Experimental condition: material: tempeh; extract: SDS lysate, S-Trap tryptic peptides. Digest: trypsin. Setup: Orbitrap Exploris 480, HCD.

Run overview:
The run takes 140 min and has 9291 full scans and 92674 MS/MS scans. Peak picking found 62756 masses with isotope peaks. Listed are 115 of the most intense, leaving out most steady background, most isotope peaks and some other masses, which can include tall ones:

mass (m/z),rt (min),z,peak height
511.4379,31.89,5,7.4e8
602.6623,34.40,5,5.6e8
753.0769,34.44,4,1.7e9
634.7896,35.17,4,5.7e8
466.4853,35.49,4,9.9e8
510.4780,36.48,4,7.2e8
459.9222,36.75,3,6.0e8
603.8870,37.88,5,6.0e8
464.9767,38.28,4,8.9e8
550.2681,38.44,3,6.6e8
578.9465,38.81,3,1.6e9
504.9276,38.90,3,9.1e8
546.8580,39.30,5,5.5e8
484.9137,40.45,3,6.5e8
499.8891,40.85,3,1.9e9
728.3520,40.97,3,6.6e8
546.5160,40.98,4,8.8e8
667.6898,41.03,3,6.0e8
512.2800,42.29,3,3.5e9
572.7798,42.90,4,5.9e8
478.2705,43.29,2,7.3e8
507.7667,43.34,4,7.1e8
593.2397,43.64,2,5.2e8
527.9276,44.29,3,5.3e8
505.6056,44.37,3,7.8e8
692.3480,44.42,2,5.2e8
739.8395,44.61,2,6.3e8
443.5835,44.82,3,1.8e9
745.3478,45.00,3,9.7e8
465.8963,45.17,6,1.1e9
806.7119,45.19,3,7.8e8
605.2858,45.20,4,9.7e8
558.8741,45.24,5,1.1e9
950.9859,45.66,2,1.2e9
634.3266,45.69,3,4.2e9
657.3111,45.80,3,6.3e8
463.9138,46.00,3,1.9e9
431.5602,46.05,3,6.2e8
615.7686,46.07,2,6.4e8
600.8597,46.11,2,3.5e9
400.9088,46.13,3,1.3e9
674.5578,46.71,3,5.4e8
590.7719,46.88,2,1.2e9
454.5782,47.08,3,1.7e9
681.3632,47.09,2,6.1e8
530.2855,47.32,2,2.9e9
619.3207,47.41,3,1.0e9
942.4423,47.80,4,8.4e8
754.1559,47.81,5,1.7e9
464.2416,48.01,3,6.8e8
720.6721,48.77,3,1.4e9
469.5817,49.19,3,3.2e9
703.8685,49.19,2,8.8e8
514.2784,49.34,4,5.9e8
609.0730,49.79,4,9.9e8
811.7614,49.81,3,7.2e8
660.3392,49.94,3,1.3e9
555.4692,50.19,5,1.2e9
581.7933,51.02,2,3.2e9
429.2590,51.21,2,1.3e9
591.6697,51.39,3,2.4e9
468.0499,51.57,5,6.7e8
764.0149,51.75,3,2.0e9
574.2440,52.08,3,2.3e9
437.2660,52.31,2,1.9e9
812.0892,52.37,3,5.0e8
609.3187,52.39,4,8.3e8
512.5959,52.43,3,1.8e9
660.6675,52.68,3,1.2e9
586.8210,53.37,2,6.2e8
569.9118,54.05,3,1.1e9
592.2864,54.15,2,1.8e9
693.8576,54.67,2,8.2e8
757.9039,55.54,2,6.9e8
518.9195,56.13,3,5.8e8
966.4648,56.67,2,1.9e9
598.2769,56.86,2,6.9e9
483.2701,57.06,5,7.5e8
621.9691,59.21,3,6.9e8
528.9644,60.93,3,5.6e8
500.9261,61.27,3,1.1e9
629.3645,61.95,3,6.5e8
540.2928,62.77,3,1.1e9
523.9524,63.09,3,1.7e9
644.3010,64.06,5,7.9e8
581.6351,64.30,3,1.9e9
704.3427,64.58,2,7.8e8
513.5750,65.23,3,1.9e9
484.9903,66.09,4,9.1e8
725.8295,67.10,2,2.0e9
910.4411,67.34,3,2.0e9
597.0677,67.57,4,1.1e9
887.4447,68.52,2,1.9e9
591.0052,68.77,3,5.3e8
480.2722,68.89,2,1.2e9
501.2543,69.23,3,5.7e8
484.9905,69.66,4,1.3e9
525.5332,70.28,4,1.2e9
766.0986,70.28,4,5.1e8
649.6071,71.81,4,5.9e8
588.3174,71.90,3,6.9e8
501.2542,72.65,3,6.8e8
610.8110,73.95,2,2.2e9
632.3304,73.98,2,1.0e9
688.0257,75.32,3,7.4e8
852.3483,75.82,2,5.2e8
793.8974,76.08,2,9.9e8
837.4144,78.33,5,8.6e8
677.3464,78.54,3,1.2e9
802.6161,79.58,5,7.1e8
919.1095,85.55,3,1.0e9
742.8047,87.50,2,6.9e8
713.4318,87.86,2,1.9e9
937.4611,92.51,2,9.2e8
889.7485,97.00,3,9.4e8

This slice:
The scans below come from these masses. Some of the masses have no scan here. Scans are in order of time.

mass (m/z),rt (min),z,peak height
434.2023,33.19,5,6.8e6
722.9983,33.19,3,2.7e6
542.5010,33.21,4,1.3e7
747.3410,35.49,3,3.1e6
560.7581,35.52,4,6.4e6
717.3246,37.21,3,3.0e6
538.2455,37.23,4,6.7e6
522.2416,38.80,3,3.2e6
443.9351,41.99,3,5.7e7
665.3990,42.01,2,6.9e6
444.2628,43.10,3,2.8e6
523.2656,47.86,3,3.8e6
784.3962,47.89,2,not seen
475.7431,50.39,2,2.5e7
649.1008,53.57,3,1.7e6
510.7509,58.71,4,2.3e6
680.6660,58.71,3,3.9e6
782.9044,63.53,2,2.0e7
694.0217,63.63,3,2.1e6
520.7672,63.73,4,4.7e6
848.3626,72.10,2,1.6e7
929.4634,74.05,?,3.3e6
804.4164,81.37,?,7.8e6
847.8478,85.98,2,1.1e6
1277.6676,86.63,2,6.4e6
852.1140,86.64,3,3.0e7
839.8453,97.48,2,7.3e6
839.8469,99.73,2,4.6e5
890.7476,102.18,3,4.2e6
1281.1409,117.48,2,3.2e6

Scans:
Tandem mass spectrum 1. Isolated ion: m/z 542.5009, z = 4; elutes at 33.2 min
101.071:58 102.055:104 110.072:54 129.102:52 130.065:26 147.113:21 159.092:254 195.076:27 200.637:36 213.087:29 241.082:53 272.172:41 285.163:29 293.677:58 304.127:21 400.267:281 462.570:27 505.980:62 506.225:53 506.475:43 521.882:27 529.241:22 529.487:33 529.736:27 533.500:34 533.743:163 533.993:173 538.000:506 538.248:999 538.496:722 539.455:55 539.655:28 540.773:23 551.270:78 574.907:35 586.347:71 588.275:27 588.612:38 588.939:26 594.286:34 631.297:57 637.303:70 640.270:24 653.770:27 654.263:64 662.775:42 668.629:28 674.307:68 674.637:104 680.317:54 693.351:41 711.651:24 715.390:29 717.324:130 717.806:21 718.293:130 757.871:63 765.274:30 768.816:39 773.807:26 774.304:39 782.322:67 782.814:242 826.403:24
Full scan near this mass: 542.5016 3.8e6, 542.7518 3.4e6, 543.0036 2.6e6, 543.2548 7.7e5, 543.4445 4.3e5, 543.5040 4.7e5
Peptide: QEEEHEQREEQEWPRK 99%
Ions assigned: y1 147.113, y3 400.267, y3²⁺ 200.637, y4 586.347, y4²⁺ 293.677, y5 715.390, y8²⁺ 551.270, y10²⁺ 693.351, y10³⁺ 462.570, y11²⁺ 757.871, y12²⁺ 826.403, y13³⁺ 594.286, y14³⁺ 637.303, y15³⁺ 680.317, b10²⁺ 662.775, y1-H2O 129.102, y4-NH3²⁺ 285.163, b2-NH3 241.082, b6-NH3 765.274, b10-H2O²⁺ 653.770, b10-NH3²⁺ 654.263, b11-NH3²⁺ 718.293, b12-H2O²⁺ 782.322, b12-NH3²⁺ 782.814, a1 101.071, prec-H2O⁴⁺ 538.000, prec-NH3⁴⁺ 538.248, E immonium 102.055, H immonium 110.072, W immonium 159.092, prec-NH3⁴⁺ iso1 538.496

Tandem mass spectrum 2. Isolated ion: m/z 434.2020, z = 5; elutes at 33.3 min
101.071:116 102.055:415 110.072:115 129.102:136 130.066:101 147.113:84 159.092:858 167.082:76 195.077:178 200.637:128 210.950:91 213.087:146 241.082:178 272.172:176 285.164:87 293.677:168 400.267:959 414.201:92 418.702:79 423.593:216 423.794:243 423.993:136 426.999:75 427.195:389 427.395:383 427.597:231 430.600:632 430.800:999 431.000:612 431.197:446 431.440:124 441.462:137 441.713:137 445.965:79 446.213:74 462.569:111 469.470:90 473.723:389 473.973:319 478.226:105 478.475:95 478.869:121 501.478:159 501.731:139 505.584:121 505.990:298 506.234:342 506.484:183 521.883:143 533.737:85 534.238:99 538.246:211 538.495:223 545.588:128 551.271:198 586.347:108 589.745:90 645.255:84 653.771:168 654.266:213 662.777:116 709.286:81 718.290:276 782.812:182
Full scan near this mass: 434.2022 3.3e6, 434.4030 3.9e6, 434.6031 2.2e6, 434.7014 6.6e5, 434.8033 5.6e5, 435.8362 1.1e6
The same neutral mass as scan 1, in a different charge state and at about the same time. Recurring here: scan 1's b10²⁺, y1, y3, y3²⁺, y4, y4²⁺, y8²⁺ and y10³⁺.
Peptide: QEEEHEQREEQEWPRK 90%
Ions assigned: y1 147.113, y3 400.267, y3²⁺ 200.637, y4 586.347, y4²⁺ 293.677, y8²⁺ 551.271, y10³⁺ 462.569, y11³⁺ 505.584, b8²⁺ 533.737, b10²⁺ 662.777, y1-H2O 129.102, y4-NH3²⁺ 285.164, b2-NH3 241.082, b9-NH3²⁺ 589.745, b10-H2O²⁺ 653.771, b10-NH3²⁺ 654.266, b11-NH3²⁺ 718.290, b12-NH3²⁺ 782.812, a1 101.071, prec-H2O⁵⁺ 430.600, prec-NH3⁵⁺ 430.800, E immonium 102.055, H immonium 110.072, W immonium 159.092, prec-NH3⁵⁺ iso1 431.000, prec-NH3⁵⁺ iso2 431.197, b8²⁺ iso1 534.238

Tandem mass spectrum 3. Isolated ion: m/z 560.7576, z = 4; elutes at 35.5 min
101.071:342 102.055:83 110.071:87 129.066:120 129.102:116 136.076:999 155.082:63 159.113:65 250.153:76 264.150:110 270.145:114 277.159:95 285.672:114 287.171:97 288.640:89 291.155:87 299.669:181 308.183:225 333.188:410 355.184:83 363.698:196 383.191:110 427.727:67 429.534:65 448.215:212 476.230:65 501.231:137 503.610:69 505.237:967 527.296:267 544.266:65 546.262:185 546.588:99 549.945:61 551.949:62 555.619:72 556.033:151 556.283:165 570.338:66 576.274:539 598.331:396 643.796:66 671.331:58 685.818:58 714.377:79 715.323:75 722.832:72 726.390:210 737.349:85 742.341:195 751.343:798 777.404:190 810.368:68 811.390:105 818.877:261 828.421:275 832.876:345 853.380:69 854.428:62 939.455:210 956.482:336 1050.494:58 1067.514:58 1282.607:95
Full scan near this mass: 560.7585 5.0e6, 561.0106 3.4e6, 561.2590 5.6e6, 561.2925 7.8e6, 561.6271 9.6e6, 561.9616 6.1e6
Peptide: PGIDTHNQQHGTTGGYAGDTGR 99%
Ions assigned: y3 333.188, y4 448.215, y5 505.237, y6 576.274, y6²⁺ 288.640, y9 853.380, y16²⁺ 810.368, b2 155.082, b4 383.191, b12²⁺ 643.796, b12³⁺ 429.534, b14²⁺ 722.832, b15²⁺ 751.343, b15³⁺ 501.231, b16²⁺ 832.876, b3-H2O 250.153, b15-H2O²⁺ 742.341, internal AG 129.066, Q immonium 101.071, H immonium 110.071, Y immonium 136.076

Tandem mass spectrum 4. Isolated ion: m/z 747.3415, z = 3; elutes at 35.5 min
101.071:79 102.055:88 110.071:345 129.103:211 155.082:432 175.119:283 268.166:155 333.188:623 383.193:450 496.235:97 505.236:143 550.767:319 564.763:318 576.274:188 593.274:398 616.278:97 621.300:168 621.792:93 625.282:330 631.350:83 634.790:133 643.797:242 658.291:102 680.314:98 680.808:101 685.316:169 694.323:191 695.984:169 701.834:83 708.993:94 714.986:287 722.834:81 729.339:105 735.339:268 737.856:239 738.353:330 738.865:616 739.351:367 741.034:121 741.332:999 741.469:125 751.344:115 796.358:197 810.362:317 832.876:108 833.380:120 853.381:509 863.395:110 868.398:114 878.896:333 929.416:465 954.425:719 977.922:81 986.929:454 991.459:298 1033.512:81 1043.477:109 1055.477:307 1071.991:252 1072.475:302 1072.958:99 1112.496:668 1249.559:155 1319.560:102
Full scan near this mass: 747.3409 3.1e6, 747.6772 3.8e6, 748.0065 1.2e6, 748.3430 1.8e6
Same neutral mass as scan 3, in a different charge state and at about the same time. Recurring here: scan 3's b14²⁺, b15²⁺, b16²⁺, y3, y5, y6, y9 and y16²⁺.
Peptide: PGIDTHNQQHGTTGGYAGDTGR 99%
Ions assigned: y1 175.119, y3 333.188, y5 505.236, y6 576.274, y8 796.358, y9 853.381, y10 954.425, y11 1055.477, y12 1112.496, y13 1249.559, y13²⁺ 625.282, y16²⁺ 810.362, y17²⁺ 878.896, y18²⁺ 929.416, y19²⁺ 986.929, y19³⁺ 658.291, y20²⁺ 1043.477, y20³⁺ 695.984, y21²⁺ 1071.991, y21³⁺ 714.986, b2 155.082, b3 268.166, b4 383.193, b6 621.300, b7 735.339, b8 863.395, b9 991.459, b9²⁺ 496.235, b10²⁺ 564.763, b11²⁺ 593.274, b12²⁺ 643.797, b13²⁺ 694.323, b14²⁺ 722.834, b15²⁺ 751.344, b16²⁺ 832.876, b17²⁺ 868.398, y13-H2O²⁺ 616.278, y19-H2O²⁺ 977.922, b12-H2O²⁺ 634.790, b13-H2O²⁺ 685.316, prec-H2O³⁺ 741.332, Q immonium 101.071, H immonium 110.071, b16²⁺ iso1 833.380

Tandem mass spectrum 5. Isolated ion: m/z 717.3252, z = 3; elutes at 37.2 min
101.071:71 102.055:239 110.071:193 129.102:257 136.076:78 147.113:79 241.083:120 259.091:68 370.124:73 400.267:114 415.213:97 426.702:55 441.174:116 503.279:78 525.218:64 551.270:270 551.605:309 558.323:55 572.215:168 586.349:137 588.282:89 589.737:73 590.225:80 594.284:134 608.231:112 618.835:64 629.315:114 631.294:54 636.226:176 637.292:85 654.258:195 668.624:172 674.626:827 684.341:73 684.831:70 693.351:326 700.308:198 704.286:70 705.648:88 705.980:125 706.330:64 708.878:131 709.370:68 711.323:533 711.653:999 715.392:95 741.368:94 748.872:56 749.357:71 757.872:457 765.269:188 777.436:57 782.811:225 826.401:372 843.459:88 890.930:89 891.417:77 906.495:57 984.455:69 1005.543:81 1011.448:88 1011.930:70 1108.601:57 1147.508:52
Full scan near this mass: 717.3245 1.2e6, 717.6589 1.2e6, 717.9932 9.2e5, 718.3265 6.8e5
Against scan 2, the neutral mass is about 17.02 Da lighter. Shared peaks include that scan's y1, y3, y4 and y8²⁺. Shifted by that mass, divided by the ion's charge: scan 2's b8²⁺ to 525.218, b10²⁺ to 654.258.
Peptide: (pyro)-QEEEHEQREEQEWPRK 99%
Ions assigned: y1 147.113, y3 400.267, y4 586.349, y5 715.392, y8²⁺ 551.270, y9²⁺ 629.315, y10²⁺ 693.351, y11²⁺ 757.872, y12²⁺ 826.401, y13²⁺ 890.930, y13³⁺ 594.284, b2 241.083, b3 370.124, b5 636.226, b6 765.269, b8²⁺ 525.218, b9²⁺ 589.737, b10²⁺ 654.258, b12²⁺ 782.811, y1-H2O 129.102, y10-H2O²⁺ 684.341, y10-NH3²⁺ 684.831, y11-H2O²⁺ 748.872, y11-NH3²⁺ 749.357, y15-NH3²⁺ 1011.448, a5 608.231, prec-H2O³⁺ 711.323, prec-NH3³⁺ 711.653, internal EE 259.091, Q immonium 101.071, E immonium 102.055, H immonium 110.071
Apparently also in the isolation window: EGHRVVVVEYDQGGHQNTK (3+, m/z 718.03): y7 741.368, b7 777.436, y9 984.455, b9 1005.543, y10 1147.508

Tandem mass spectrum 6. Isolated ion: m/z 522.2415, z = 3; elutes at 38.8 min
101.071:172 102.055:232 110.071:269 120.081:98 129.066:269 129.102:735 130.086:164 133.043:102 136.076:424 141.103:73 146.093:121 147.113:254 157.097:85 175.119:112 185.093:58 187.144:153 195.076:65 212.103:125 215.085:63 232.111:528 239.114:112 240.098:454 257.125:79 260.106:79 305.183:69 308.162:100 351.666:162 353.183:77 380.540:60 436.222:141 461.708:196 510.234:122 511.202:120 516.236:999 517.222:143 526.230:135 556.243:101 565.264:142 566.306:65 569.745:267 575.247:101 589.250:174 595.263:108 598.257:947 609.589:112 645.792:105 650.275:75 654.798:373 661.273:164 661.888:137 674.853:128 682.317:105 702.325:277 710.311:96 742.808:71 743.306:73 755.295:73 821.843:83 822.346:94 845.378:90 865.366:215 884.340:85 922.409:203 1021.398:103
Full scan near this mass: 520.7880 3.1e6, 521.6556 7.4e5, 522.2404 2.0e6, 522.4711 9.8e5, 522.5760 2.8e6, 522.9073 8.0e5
Peptide: QQLGSEGYHEMGTK 99%
Ions assigned: y1 147.113, y3 305.183, y4 436.222, y5 565.264, y6 702.325, y6²⁺ 351.666, y8 922.409, y8²⁺ 461.708, y9²⁺ 526.230, y10²⁺ 569.745, y11²⁺ 598.257, y12²⁺ 654.798, b2 257.125, y1-H2O 129.102, y1-NH3 130.086, y9-H2O²⁺ 517.222, y11-H2O²⁺ 589.250, y12-H2O²⁺ 645.792, y13-NH3²⁺ 710.311, b2-H2O 239.114, b2-NH3 240.098, b3-NH3 353.183, b7-H2O 682.317, b8-H2O 845.378, b10-H2O²⁺ 556.243, b12-H2O²⁺ 650.275, a1 101.071, prec-H2O³⁺ 516.236, E immonium 102.055, H immonium 110.071, Y immonium 136.076

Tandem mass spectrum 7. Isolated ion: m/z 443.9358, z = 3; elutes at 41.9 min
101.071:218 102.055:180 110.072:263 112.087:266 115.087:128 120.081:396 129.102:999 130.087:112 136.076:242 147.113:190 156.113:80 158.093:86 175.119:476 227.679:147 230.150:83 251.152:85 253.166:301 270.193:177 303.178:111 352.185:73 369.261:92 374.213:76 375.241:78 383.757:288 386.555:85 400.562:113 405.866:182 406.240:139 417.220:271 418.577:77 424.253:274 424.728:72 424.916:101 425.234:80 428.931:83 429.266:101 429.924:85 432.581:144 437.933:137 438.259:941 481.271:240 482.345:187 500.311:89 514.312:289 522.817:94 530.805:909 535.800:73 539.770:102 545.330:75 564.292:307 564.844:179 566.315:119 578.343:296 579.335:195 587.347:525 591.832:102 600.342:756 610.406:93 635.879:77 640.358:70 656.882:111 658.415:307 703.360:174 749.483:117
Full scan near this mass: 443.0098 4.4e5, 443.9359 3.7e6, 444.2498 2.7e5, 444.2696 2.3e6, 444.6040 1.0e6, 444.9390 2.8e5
Peptide: IRVLQRFNQR 99%
Ions assigned: y1 175.119, y2 303.178, y3 417.220, y4 564.292, y6²⁺ 424.728, y7²⁺ 481.271, y8²⁺ 530.805, y9³⁺ 406.240, b2 270.193, b3 369.261, b4 482.345, b5 610.406, b6²⁺ 383.757, b8²⁺ 514.312, b9²⁺ 578.343, y1-NH3 158.093, y5-NH3 703.360, y5-NH3²⁺ 352.185, y9-NH3²⁺ 600.342, b2-NH3 253.166, b6-NH3 749.483, b6-NH3²⁺ 375.241, prec-H2O³⁺ 437.933, prec-NH3³⁺ 438.259, Q immonium 101.071, R-NH3 immonium 112.087, F immonium 120.081

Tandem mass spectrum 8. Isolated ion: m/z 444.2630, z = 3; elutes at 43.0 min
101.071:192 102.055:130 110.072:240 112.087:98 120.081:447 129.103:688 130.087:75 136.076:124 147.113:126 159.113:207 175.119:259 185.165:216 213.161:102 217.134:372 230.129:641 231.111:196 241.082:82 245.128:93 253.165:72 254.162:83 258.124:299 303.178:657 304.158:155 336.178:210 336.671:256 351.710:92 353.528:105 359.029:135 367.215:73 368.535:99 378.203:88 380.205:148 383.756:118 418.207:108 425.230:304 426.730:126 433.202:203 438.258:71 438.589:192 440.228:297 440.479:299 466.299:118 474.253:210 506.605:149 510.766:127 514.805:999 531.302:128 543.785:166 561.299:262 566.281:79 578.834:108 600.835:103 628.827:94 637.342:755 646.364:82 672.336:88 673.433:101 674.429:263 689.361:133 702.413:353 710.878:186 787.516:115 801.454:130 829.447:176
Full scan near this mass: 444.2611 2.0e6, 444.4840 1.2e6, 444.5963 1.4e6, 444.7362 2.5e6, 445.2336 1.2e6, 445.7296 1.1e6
Against scan 7, the neutral mass is about 0.98 Da heavier. Shared peaks include that scan's b6²⁺, y1 and y2. Moved by the same mass, divided by the ion's charge: scan 7's b8²⁺ to 514.805, b9²⁺ to 578.834, y3 to 418.207, y8²⁺ to 531.302.
Peptide: IRVLQRFN(deam)QR 98%
Ions assigned: y1 175.119, y2 303.178, y3 418.207, y8²⁺ 531.302, b6²⁺ 383.756, b8²⁺ 514.805, b9²⁺ 578.834, y9-NH3²⁺ 600.835, b2-NH3 253.165, prec-H2O³⁺ 438.258, prec-NH3³⁺ 438.589, Q immonium 101.071, R-NH3 immonium 112.087, F immonium 120.081

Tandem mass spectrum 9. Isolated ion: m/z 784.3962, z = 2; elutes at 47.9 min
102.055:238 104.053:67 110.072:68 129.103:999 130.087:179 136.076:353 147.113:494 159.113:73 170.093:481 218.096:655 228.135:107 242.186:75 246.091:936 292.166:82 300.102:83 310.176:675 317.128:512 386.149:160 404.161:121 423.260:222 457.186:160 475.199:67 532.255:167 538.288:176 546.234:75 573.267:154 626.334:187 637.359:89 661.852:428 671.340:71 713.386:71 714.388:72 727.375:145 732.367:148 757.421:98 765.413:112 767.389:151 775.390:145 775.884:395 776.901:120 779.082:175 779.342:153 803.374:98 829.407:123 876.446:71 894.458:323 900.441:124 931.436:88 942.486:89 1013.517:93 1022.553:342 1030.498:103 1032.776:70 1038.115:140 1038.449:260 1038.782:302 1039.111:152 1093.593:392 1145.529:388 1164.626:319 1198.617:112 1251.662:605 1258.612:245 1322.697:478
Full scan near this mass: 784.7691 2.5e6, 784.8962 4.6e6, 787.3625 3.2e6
Peptide: NMASAAKEQVDIYK 99%
Ions assigned: y1 147.113, y2 310.176, y3 423.260, y4 538.288, y5 637.359, y6 765.413, y7 894.458, y8 1022.553, y9 1093.593, y10 1164.626, y11 1251.662, y11²⁺ 626.334, y12 1322.697, y12²⁺ 661.852, y13²⁺ 727.375, b2 246.091, b3 317.128, b4 404.161, b5 475.199, b6 546.234, b8 803.374, b9 931.436, b10 1030.498, b11 1145.529, b11²⁺ 573.267, b12 1258.612, y1-H2O 129.103, y1-NH3 130.087, y2-H2O 292.166, y7-H2O 876.446, b3-NH3 300.102, b4-H2O 386.149, b5-H2O 457.186, a2 218.096, prec-H2O²⁺ 775.390, prec-NH3²⁺ 775.884, internal QV 228.135, E immonium 102.055, M immonium 104.053, Y immonium 136.076

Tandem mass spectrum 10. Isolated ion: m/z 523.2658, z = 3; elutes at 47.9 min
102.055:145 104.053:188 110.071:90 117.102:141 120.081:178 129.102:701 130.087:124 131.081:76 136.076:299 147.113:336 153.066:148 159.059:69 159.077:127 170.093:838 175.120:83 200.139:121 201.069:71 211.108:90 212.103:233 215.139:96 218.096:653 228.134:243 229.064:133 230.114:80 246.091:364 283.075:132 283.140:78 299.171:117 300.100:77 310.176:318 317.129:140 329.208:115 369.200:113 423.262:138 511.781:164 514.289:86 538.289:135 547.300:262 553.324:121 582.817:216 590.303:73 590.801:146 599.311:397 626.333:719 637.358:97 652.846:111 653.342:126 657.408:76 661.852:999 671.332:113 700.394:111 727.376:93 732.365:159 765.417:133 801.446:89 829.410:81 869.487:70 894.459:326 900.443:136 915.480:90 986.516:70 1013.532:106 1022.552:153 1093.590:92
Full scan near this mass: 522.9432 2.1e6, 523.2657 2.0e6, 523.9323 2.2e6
The same neutral mass as scan 9, in a different charge state and at about the same time. Shared peaks include scan 9's y5, y6, y7, y8, y9, y11²⁺, y12²⁺ and y13²⁺.
Peptide: NMASAAKEQVDIYK 99%
Ions assigned: y1 147.113, y2 310.176, y3 423.262, y4 538.289, y5 637.358, y6 765.417, y7 894.459, y8 1022.552, y8²⁺ 511.781, y9 1093.590, y9²⁺ 547.300, y10²⁺ 582.817, y11²⁺ 626.333, y12²⁺ 661.852, y13²⁺ 727.376, b2 246.091, b3 317.129, y1-H2O 129.102, y1-NH3 130.087, y12-H2O²⁺ 652.846, y12-NH3²⁺ 653.342, b2-NH3 229.064, b3-NH3 300.100, a2 218.096, internal AS-CO 131.081, internal AS 159.077, internal AK 200.139, internal ASA-H2O 212.103, internal QV 228.134, internal ASA 230.114, E immonium 102.055, M immonium 104.053, Y immonium 136.076

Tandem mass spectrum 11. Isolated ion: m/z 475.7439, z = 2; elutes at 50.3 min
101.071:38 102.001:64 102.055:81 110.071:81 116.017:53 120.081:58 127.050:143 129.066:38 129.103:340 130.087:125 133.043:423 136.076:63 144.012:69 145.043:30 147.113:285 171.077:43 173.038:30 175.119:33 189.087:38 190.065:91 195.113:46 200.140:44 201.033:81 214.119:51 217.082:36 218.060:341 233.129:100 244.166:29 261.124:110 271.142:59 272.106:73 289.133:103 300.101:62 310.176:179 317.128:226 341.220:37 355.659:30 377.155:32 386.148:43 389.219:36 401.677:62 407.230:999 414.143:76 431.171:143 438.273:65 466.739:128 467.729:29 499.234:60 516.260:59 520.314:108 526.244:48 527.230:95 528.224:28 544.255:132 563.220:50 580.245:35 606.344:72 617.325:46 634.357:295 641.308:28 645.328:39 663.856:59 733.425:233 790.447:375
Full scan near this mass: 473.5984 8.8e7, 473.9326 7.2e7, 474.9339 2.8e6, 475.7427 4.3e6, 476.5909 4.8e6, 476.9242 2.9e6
Peptide: C(cam)GVNIPYK 99%
Ions assigned: y1 147.113, y2 310.176, y3 407.230, y4 520.314, y5 634.357, y6 733.425, y7 790.447, b2 218.060, b3 317.128, b4 431.171, b5 544.255, b6 641.308, y1-H2O 129.103, y1-NH3 130.087, y3-H2O 389.219, y5-NH3 617.325, b4-NH3 414.143, b5-H2O 526.244, b5-NH3 527.230, a1 133.043, a2 190.065, a3 289.133, a5 516.260, prec-H2O²⁺ 466.739, internal VN 214.119, internal PY-CO 233.129, internal PY 261.124, internal GVN 271.142, Y immonium 136.076

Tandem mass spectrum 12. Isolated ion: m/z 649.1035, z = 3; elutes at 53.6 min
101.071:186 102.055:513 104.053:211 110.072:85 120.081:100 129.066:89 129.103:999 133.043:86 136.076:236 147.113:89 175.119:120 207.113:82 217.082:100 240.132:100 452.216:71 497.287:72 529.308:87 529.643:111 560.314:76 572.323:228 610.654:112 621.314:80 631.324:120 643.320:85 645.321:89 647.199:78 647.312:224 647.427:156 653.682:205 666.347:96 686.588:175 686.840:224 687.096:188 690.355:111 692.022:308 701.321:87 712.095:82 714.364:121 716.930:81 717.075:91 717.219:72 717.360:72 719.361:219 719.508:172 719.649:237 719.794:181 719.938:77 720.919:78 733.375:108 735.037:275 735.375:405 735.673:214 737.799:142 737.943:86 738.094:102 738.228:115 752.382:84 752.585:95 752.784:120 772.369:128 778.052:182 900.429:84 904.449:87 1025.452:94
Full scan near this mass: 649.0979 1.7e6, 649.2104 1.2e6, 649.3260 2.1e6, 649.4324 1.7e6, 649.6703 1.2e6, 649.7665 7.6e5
Peptide: no confident match

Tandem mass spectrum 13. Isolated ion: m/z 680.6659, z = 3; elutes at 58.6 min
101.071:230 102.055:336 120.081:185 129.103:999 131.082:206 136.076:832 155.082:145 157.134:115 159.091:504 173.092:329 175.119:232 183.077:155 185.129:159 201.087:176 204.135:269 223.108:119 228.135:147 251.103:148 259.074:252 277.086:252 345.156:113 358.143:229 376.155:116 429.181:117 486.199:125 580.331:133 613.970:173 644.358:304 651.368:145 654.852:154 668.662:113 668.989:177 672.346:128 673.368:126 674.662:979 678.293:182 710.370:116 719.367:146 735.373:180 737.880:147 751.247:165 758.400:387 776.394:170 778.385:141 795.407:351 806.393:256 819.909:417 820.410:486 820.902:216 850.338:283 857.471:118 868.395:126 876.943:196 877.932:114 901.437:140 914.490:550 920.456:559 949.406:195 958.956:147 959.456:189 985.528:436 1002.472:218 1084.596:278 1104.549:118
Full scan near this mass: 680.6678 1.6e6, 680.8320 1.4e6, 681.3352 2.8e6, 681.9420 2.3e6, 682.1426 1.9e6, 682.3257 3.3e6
Peptide: EASYDEIKNAIKEESEGK 99%
Ions assigned: y2 204.135, y6 678.293, y7 806.393, y10 1104.549, y12²⁺ 673.368, y13²⁺ 737.880, y14²⁺ 795.407, y15²⁺ 876.943, y16²⁺ 920.456, y16³⁺ 613.970, b2 201.087, y1-H2O 129.103, b2-H2O 183.077, a1 102.055, a2 173.092, prec-H2O³⁺ 674.662, Y immonium 136.076

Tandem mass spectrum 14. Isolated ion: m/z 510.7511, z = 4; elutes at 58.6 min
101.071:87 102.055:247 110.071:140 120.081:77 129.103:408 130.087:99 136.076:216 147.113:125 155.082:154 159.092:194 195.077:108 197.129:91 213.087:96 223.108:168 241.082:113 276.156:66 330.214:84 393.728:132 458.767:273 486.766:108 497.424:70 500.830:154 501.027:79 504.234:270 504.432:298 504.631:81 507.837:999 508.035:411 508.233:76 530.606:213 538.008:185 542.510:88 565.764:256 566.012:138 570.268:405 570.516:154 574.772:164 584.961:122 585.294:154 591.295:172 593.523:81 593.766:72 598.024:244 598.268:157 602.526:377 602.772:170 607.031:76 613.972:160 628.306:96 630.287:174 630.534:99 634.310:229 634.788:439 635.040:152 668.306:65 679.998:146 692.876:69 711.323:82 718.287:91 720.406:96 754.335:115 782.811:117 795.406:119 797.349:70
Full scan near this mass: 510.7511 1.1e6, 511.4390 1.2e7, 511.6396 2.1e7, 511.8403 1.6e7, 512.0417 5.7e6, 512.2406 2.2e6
Peptide: EASYDEIKNAIKEESEGK 60%; none of these 40%
Ions assigned: y1 147.113, y14²⁺ 795.406, y14³⁺ 530.606, y15³⁺ 584.961, y16³⁺ 613.972, y1-H2O 129.103, y1-NH3 130.087, a1 102.055, Y immonium 136.076, y15³⁺ iso1 585.294

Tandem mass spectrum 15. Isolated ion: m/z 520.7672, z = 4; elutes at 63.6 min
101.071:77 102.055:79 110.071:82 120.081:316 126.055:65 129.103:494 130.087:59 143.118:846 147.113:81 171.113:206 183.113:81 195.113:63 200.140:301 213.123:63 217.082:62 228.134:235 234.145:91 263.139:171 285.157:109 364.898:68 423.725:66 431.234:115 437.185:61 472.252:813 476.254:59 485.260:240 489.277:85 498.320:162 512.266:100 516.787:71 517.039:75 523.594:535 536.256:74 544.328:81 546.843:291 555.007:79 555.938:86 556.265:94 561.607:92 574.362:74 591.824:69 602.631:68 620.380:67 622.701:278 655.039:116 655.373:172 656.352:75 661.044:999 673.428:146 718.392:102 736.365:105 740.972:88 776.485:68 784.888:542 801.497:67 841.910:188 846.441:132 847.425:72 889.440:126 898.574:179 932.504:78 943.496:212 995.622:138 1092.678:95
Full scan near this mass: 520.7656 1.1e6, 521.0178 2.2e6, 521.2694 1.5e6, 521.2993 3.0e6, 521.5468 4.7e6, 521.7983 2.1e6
Peptide: GINLNPC(cam)EHIMEKIQAGR 99%
Ions assigned: y4 431.234, y5 544.328, y8 932.504, y10²⁺ 591.824, y11²⁺ 656.352, y12²⁺ 736.365, y13²⁺ 784.888, y13³⁺ 523.594, y14²⁺ 841.910, y14³⁺ 561.607, b2 171.113, b3 285.157, b15²⁺ 889.440, a2 143.118, Q immonium 101.071, E immonium 102.055, H immonium 110.071
Apparently also in the isolation window: TDGEQALKFPPPKVIQVSK (4+, m/z 521.30): y1 147.113, b2 217.082, y2 234.145, y6 673.428, y8 898.574, y9 995.622, y10 1092.678

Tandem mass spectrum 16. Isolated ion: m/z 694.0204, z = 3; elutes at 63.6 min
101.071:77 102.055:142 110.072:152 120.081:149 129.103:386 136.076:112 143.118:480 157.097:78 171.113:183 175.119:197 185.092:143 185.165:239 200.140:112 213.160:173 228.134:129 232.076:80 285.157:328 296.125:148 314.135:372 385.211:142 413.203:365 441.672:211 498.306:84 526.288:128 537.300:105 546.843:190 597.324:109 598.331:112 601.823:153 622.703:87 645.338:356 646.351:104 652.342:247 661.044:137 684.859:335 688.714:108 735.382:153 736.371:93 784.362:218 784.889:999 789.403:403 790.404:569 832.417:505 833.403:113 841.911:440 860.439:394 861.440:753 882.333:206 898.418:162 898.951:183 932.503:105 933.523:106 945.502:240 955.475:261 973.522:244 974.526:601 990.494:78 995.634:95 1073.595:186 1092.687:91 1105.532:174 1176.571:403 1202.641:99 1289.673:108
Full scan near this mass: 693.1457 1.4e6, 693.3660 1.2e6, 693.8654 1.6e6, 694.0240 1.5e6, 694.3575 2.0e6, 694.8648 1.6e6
The same neutral mass as scan 15, at another charge and at about the same time. Recurring here: scan 15's b2, b3, y8, y13²⁺ and y14²⁺.
Peptide: GINLNPC(cam)EHIMEKIQAGR 90%
Ions assigned: y1 175.119, y8 932.503, y13²⁺ 784.889, y14²⁺ 841.911, y16²⁺ 955.475, b2 171.113, b3 285.157, b8 898.418, y14-NH3²⁺ 833.403, a2 143.118, Q immonium 101.071, E immonium 102.055, H immonium 110.072

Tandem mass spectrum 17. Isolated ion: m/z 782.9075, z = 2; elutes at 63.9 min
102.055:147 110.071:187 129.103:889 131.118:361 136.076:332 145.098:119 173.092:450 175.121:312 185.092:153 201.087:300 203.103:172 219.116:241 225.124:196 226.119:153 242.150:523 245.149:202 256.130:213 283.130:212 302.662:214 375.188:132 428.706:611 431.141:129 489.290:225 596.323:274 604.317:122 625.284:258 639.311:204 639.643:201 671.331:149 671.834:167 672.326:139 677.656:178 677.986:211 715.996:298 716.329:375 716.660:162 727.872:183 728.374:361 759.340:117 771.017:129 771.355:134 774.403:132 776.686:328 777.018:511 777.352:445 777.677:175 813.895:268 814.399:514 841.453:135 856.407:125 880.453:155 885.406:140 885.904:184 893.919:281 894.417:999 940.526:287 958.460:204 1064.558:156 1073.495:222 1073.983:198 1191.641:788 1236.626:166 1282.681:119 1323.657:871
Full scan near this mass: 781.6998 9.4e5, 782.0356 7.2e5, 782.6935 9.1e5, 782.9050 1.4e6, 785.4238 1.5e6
Peptide: LQSGDALRVPSGTTY 99%
Ions assigned: y2 283.130, y6 625.284, y8 880.453, y12 1236.626, y13 1323.657, b2 242.150, b8 841.453, b9 940.526, b13 1282.681, b2-NH3 225.124, Y immonium 136.076

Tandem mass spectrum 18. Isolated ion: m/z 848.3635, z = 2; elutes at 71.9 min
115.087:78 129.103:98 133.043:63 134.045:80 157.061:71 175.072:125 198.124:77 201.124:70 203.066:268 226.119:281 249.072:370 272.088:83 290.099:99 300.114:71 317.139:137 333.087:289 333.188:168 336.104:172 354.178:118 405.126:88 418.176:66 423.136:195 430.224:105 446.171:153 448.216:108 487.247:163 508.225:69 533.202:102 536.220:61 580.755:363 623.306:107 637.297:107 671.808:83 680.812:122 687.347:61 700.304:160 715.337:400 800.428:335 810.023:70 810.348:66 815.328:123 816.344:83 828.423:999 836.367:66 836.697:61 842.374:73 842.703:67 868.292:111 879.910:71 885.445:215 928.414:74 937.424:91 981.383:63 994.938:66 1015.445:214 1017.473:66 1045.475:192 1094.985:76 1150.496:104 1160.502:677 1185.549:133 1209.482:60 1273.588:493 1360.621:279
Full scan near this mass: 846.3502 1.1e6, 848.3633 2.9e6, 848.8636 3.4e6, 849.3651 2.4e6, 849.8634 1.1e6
Peptide: C(cam)RLGPMIGC(cam)DLSSDD 99%
Ions assigned: y1 134.045, y2 249.072, y3 336.104, y4 423.136, y5 536.220, y8 868.292, y9 981.383, y11 1209.482, b2 317.139, b3 430.224, b4 487.247, b6 715.337, b7 828.423, b8 885.445, b9 1045.475, b10 1160.502, b10²⁺ 580.755, b11 1273.588, b11²⁺ 637.297, b12 1360.621, b12²⁺ 680.812, y4-H2O 405.126, b2-NH3 300.114, b12-H2O²⁺ 671.808, a1 133.043, a6 687.347, a7 800.428, internal SS-H2O 157.061, internal SS 175.072, internal LS 201.124, internal SD 203.066, internal SSD-H2O 272.088, internal SSD 290.099, internal GC(cam)D 333.087, internal IGC(cam)D 446.171

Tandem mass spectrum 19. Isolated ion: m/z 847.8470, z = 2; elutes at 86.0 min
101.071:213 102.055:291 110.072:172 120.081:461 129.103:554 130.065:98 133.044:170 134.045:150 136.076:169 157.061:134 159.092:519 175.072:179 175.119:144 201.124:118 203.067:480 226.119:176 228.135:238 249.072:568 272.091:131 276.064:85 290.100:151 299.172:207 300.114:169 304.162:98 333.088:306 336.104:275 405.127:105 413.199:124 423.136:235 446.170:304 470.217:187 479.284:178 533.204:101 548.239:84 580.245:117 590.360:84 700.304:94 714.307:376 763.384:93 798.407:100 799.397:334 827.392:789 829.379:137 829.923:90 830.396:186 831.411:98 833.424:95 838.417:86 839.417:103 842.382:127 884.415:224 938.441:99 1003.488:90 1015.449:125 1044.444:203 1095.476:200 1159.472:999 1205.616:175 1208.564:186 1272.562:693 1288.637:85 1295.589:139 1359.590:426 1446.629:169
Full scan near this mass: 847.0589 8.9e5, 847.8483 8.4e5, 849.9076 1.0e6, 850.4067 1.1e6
Against scan 18, the neutral mass is about 1.03 Da lighter. The peaks in common include that scan's y1, y2, y3 and y4. Shifted by that mass: scan 18's b6 to 714.307, b7 to 827.392, b8 to 884.415, b9 to 1044.444, b10 to 1159.472.
Peptide: C(pyrocam)RLGPM(ox)IGC(cam)DLSSDD 65%; C(pyrocam)RLGP(ox)MIGC(cam)DLSSDD 10%; none of these 25%
Ions assigned (best match): y1 134.045, y2 249.072, y3 336.104, y4 423.136, b2 300.114, b3 413.199, b4 470.217, b6 714.307, b7 827.392, b8 884.415, b9 1044.444, b10 1159.472, b10²⁺ 580.245, b11 1272.562, b12 1359.590, b13 1446.629, y4-H2O 405.127, b10-CH4SO 1095.476, b11-CH4SO 1208.564, b12-CH4SO 1295.589, a7 799.397, internal SS-H2O 157.061, internal SS 175.072, internal LS 201.124, internal SD 203.067, internal SSD-H2O 272.091, internal C(cam)D 276.064, internal SSD 290.100, internal GC(cam)D 333.088, internal IGC(cam)D 446.170, C(cam) immonium 133.044

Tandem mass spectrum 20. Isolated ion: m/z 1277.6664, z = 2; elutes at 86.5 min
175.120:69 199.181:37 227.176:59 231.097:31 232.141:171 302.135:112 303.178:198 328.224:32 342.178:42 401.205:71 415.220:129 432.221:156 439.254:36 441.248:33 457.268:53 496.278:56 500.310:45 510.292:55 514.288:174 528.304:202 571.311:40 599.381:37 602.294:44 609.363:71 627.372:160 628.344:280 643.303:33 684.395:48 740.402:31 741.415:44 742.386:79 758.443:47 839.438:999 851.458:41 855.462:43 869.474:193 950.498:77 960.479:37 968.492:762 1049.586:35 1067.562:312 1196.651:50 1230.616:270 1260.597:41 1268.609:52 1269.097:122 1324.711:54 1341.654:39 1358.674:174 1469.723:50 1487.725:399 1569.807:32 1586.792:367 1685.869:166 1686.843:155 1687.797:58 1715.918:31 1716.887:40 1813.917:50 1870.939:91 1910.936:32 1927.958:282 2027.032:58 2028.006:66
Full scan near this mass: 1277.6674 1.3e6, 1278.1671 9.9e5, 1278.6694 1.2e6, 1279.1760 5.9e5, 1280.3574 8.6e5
Peptide: IITEAVGGQVVEQYVEPNPVEAGR 99%
Ions assigned: y1 175.120, y2 232.141, y3 303.178, y4 432.221, y6 628.344, y7 742.386, y8 839.438, y9 968.492, y10 1067.562, y11 1230.616, y12 1358.674, y13 1487.725, y14 1586.792, y15 1685.869, y16 1813.917, y17 1870.939, y18 1927.958, y19 2027.032, b2 227.176, b3 328.224, b4 457.268, b5 528.304, b6 627.372, b7 684.395, b8 741.415, b9 869.474, b12 1196.651, b13 1324.711, y12-NH3 1341.654, y13-H2O 1469.723, y18-NH3 1910.936, b4-H2O 439.254, b5-H2O 510.292, b6-H2O 609.363, b9-H2O 851.458, b15-NH3 1569.807, a2 199.181, a5 500.310, a6 599.381, internal TE 231.097, internal TEA 302.135, internal VGGQ 342.178, internal TEAV 401.205, internal ITEA 415.220

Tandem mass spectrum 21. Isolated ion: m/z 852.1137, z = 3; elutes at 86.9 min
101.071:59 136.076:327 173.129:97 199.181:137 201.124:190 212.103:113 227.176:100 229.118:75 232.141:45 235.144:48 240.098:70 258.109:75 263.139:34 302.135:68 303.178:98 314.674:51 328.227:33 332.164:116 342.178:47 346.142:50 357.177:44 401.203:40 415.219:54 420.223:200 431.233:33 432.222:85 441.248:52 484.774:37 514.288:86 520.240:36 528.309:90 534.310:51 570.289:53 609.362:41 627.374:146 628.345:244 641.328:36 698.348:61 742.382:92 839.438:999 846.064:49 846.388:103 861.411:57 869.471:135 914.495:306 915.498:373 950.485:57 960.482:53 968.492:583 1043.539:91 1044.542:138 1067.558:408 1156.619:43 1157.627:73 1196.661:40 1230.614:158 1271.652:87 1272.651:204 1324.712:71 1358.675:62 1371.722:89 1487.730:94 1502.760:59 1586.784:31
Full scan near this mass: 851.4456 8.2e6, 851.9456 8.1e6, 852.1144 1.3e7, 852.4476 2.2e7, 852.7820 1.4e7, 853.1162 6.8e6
The same neutral mass as scan 20, in a different charge state and at about the same time. Recurring here: scan 20's y7, y8, y9, y10, y11, y12, y13 and y14.
Peptide: IITEAVGGQVVEQYVEPNPVEAGR 99%
Ions assigned: y2 232.141, y3 303.178, y4 432.222, y6 628.345, y6²⁺ 314.674, y7 742.382, y8 839.438, y8²⁺ 420.223, y9 968.492, y10 1067.558, y11 1230.614, y12 1358.675, y13 1487.730, y14 1586.784, b2 227.176, b3 328.227, b5 528.309, b6 627.374, b9 869.471, b12 1196.661, b13 1324.712, y9-H2O 950.485, b6-H2O 609.362, a2 199.181, internal VE-CO 201.124, internal PN 212.103, internal VE 229.118, internal YV-CO 235.144, internal EQ-H2O 240.098, internal EQ 258.109, internal YV 263.139, internal TEA 302.135, internal VGGQ 342.178, internal VEQ 357.177, internal TEAV 401.203, internal ITEA 415.219, internal VEQY 520.240, Q immonium 101.071, Y immonium 136.076

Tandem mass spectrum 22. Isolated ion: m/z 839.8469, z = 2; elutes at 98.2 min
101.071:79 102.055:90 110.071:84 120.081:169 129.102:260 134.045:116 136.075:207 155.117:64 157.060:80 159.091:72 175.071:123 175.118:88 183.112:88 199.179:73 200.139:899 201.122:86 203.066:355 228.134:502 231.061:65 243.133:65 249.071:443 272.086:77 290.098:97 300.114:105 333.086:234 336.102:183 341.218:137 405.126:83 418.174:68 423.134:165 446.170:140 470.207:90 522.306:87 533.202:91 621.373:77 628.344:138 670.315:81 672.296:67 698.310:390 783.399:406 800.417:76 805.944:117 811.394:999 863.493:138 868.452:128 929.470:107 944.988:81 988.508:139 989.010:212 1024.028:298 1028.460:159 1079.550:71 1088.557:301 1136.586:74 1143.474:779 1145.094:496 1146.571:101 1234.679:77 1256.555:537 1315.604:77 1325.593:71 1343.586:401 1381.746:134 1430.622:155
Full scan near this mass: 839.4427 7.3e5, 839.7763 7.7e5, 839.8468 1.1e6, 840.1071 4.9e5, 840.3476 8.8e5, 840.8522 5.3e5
Against scan 18, the neutral mass is about 17.03 Da lighter. The peaks in common include scan 18's y1, y2, y3 and y4. Shifted by that mass: scan 18's b2 to 300.114, b6 to 698.310, b7 to 811.394, b10 to 1143.474, b11 to 1256.555.
Peptide: C(pyrocam)RLGPMIGC(cam)DLSSDD 70%; none of these 30%
Ions assigned: y1 134.045, y2 249.071, y3 336.102, y4 423.134, b2 300.114, b6 698.310, b7 811.394, b10 1143.474, b11 1256.555, b12 1343.586, b12²⁺ 672.296, b13 1430.622, y2-H2O 231.061, y4-H2O 405.126, a6 670.315, a7 783.399, internal SSD-H2O 272.086, internal SSD 290.098, internal GC(cam)D 333.086, internal IGC(cam)D 446.170

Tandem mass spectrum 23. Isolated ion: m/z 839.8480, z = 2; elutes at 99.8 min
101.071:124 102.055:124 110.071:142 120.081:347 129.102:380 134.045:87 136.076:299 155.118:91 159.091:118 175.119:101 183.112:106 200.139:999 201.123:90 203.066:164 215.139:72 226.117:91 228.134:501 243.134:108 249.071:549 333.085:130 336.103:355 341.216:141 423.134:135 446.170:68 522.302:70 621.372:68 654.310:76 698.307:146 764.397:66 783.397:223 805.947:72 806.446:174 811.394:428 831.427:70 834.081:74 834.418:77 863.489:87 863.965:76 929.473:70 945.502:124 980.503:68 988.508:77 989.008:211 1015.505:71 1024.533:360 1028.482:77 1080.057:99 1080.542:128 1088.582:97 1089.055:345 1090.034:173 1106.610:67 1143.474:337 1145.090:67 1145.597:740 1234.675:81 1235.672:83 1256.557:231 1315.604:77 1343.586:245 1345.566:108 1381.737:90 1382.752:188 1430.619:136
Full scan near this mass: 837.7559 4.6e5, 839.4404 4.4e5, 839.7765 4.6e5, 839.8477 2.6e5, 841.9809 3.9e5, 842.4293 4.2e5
Against scan 18, this peptide measures about 17.03 Da lighter. Shared peaks include that scan's y1, y2, y3 and y4. Moved by the same mass: scan 18's b6 to 698.307, b7 to 811.394, b10 to 1143.474, b11 to 1256.557, b12 to 1343.586.
Peptide: C(pyrocam)RLGPMIGC(cam)DLSSDD 65%; none of these 35%
Ions assigned: y1 134.045, y2 249.071, y3 336.103, y4 423.134, b6 698.307, b7 811.394, b10 1143.474, b11 1256.557, b12 1343.586, b13 1430.619, a7 783.397, internal GC(cam)D 333.085, internal IGC(cam)D 446.170

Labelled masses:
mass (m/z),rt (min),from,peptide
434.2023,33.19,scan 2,QEEEHEQREEQEWPRK
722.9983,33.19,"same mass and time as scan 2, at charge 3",QEEEHEQREEQEWPRK
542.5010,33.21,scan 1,QEEEHEQREEQEWPRK
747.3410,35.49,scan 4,PGIDTHNQQHGTTGGYAGDTGR
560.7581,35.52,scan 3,PGIDTHNQQHGTTGGYAGDTGR
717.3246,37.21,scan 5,(pyro)-QEEEHEQREEQEWPRK
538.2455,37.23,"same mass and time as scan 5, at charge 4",(pyro)-QEEEHEQREEQEWPRK
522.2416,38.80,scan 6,QQLGSEGYHEMGTK
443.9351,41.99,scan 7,IRVLQRFNQR
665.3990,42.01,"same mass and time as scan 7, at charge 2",IRVLQRFNQR
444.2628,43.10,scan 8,IRVLQRFN(deam)QR
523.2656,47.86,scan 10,NMASAAKEQVDIYK
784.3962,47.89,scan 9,NMASAAKEQVDIYK
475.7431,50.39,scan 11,C(cam)GVNIPYK
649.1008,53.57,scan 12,no label
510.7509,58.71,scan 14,EASYDEIKNAIKEESEGK (uncertain)
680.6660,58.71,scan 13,EASYDEIKNAIKEESEGK
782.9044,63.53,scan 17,LQSGDALRVPSGTTY
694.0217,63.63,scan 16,GINLNPC(cam)EHIMEKIQAGR
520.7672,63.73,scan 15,GINLNPC(cam)EHIMEKIQAGR
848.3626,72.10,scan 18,C(cam)RLGPMIGC(cam)DLSSDD
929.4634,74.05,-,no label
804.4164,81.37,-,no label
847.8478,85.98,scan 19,C(pyrocam)RLGPM(ox)IGC(cam)DLSSDD (uncertain)
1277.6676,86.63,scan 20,IITEAVGGQVVEQYVEPNPVEAGR
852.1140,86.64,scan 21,IITEAVGGQVVEQYVEPNPVEAGR
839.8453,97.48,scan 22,C(pyrocam)RLGPMIGC(cam)DLSSDD (uncertain)
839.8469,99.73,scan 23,C(pyrocam)RLGPMIGC(cam)DLSSDD (uncertain)
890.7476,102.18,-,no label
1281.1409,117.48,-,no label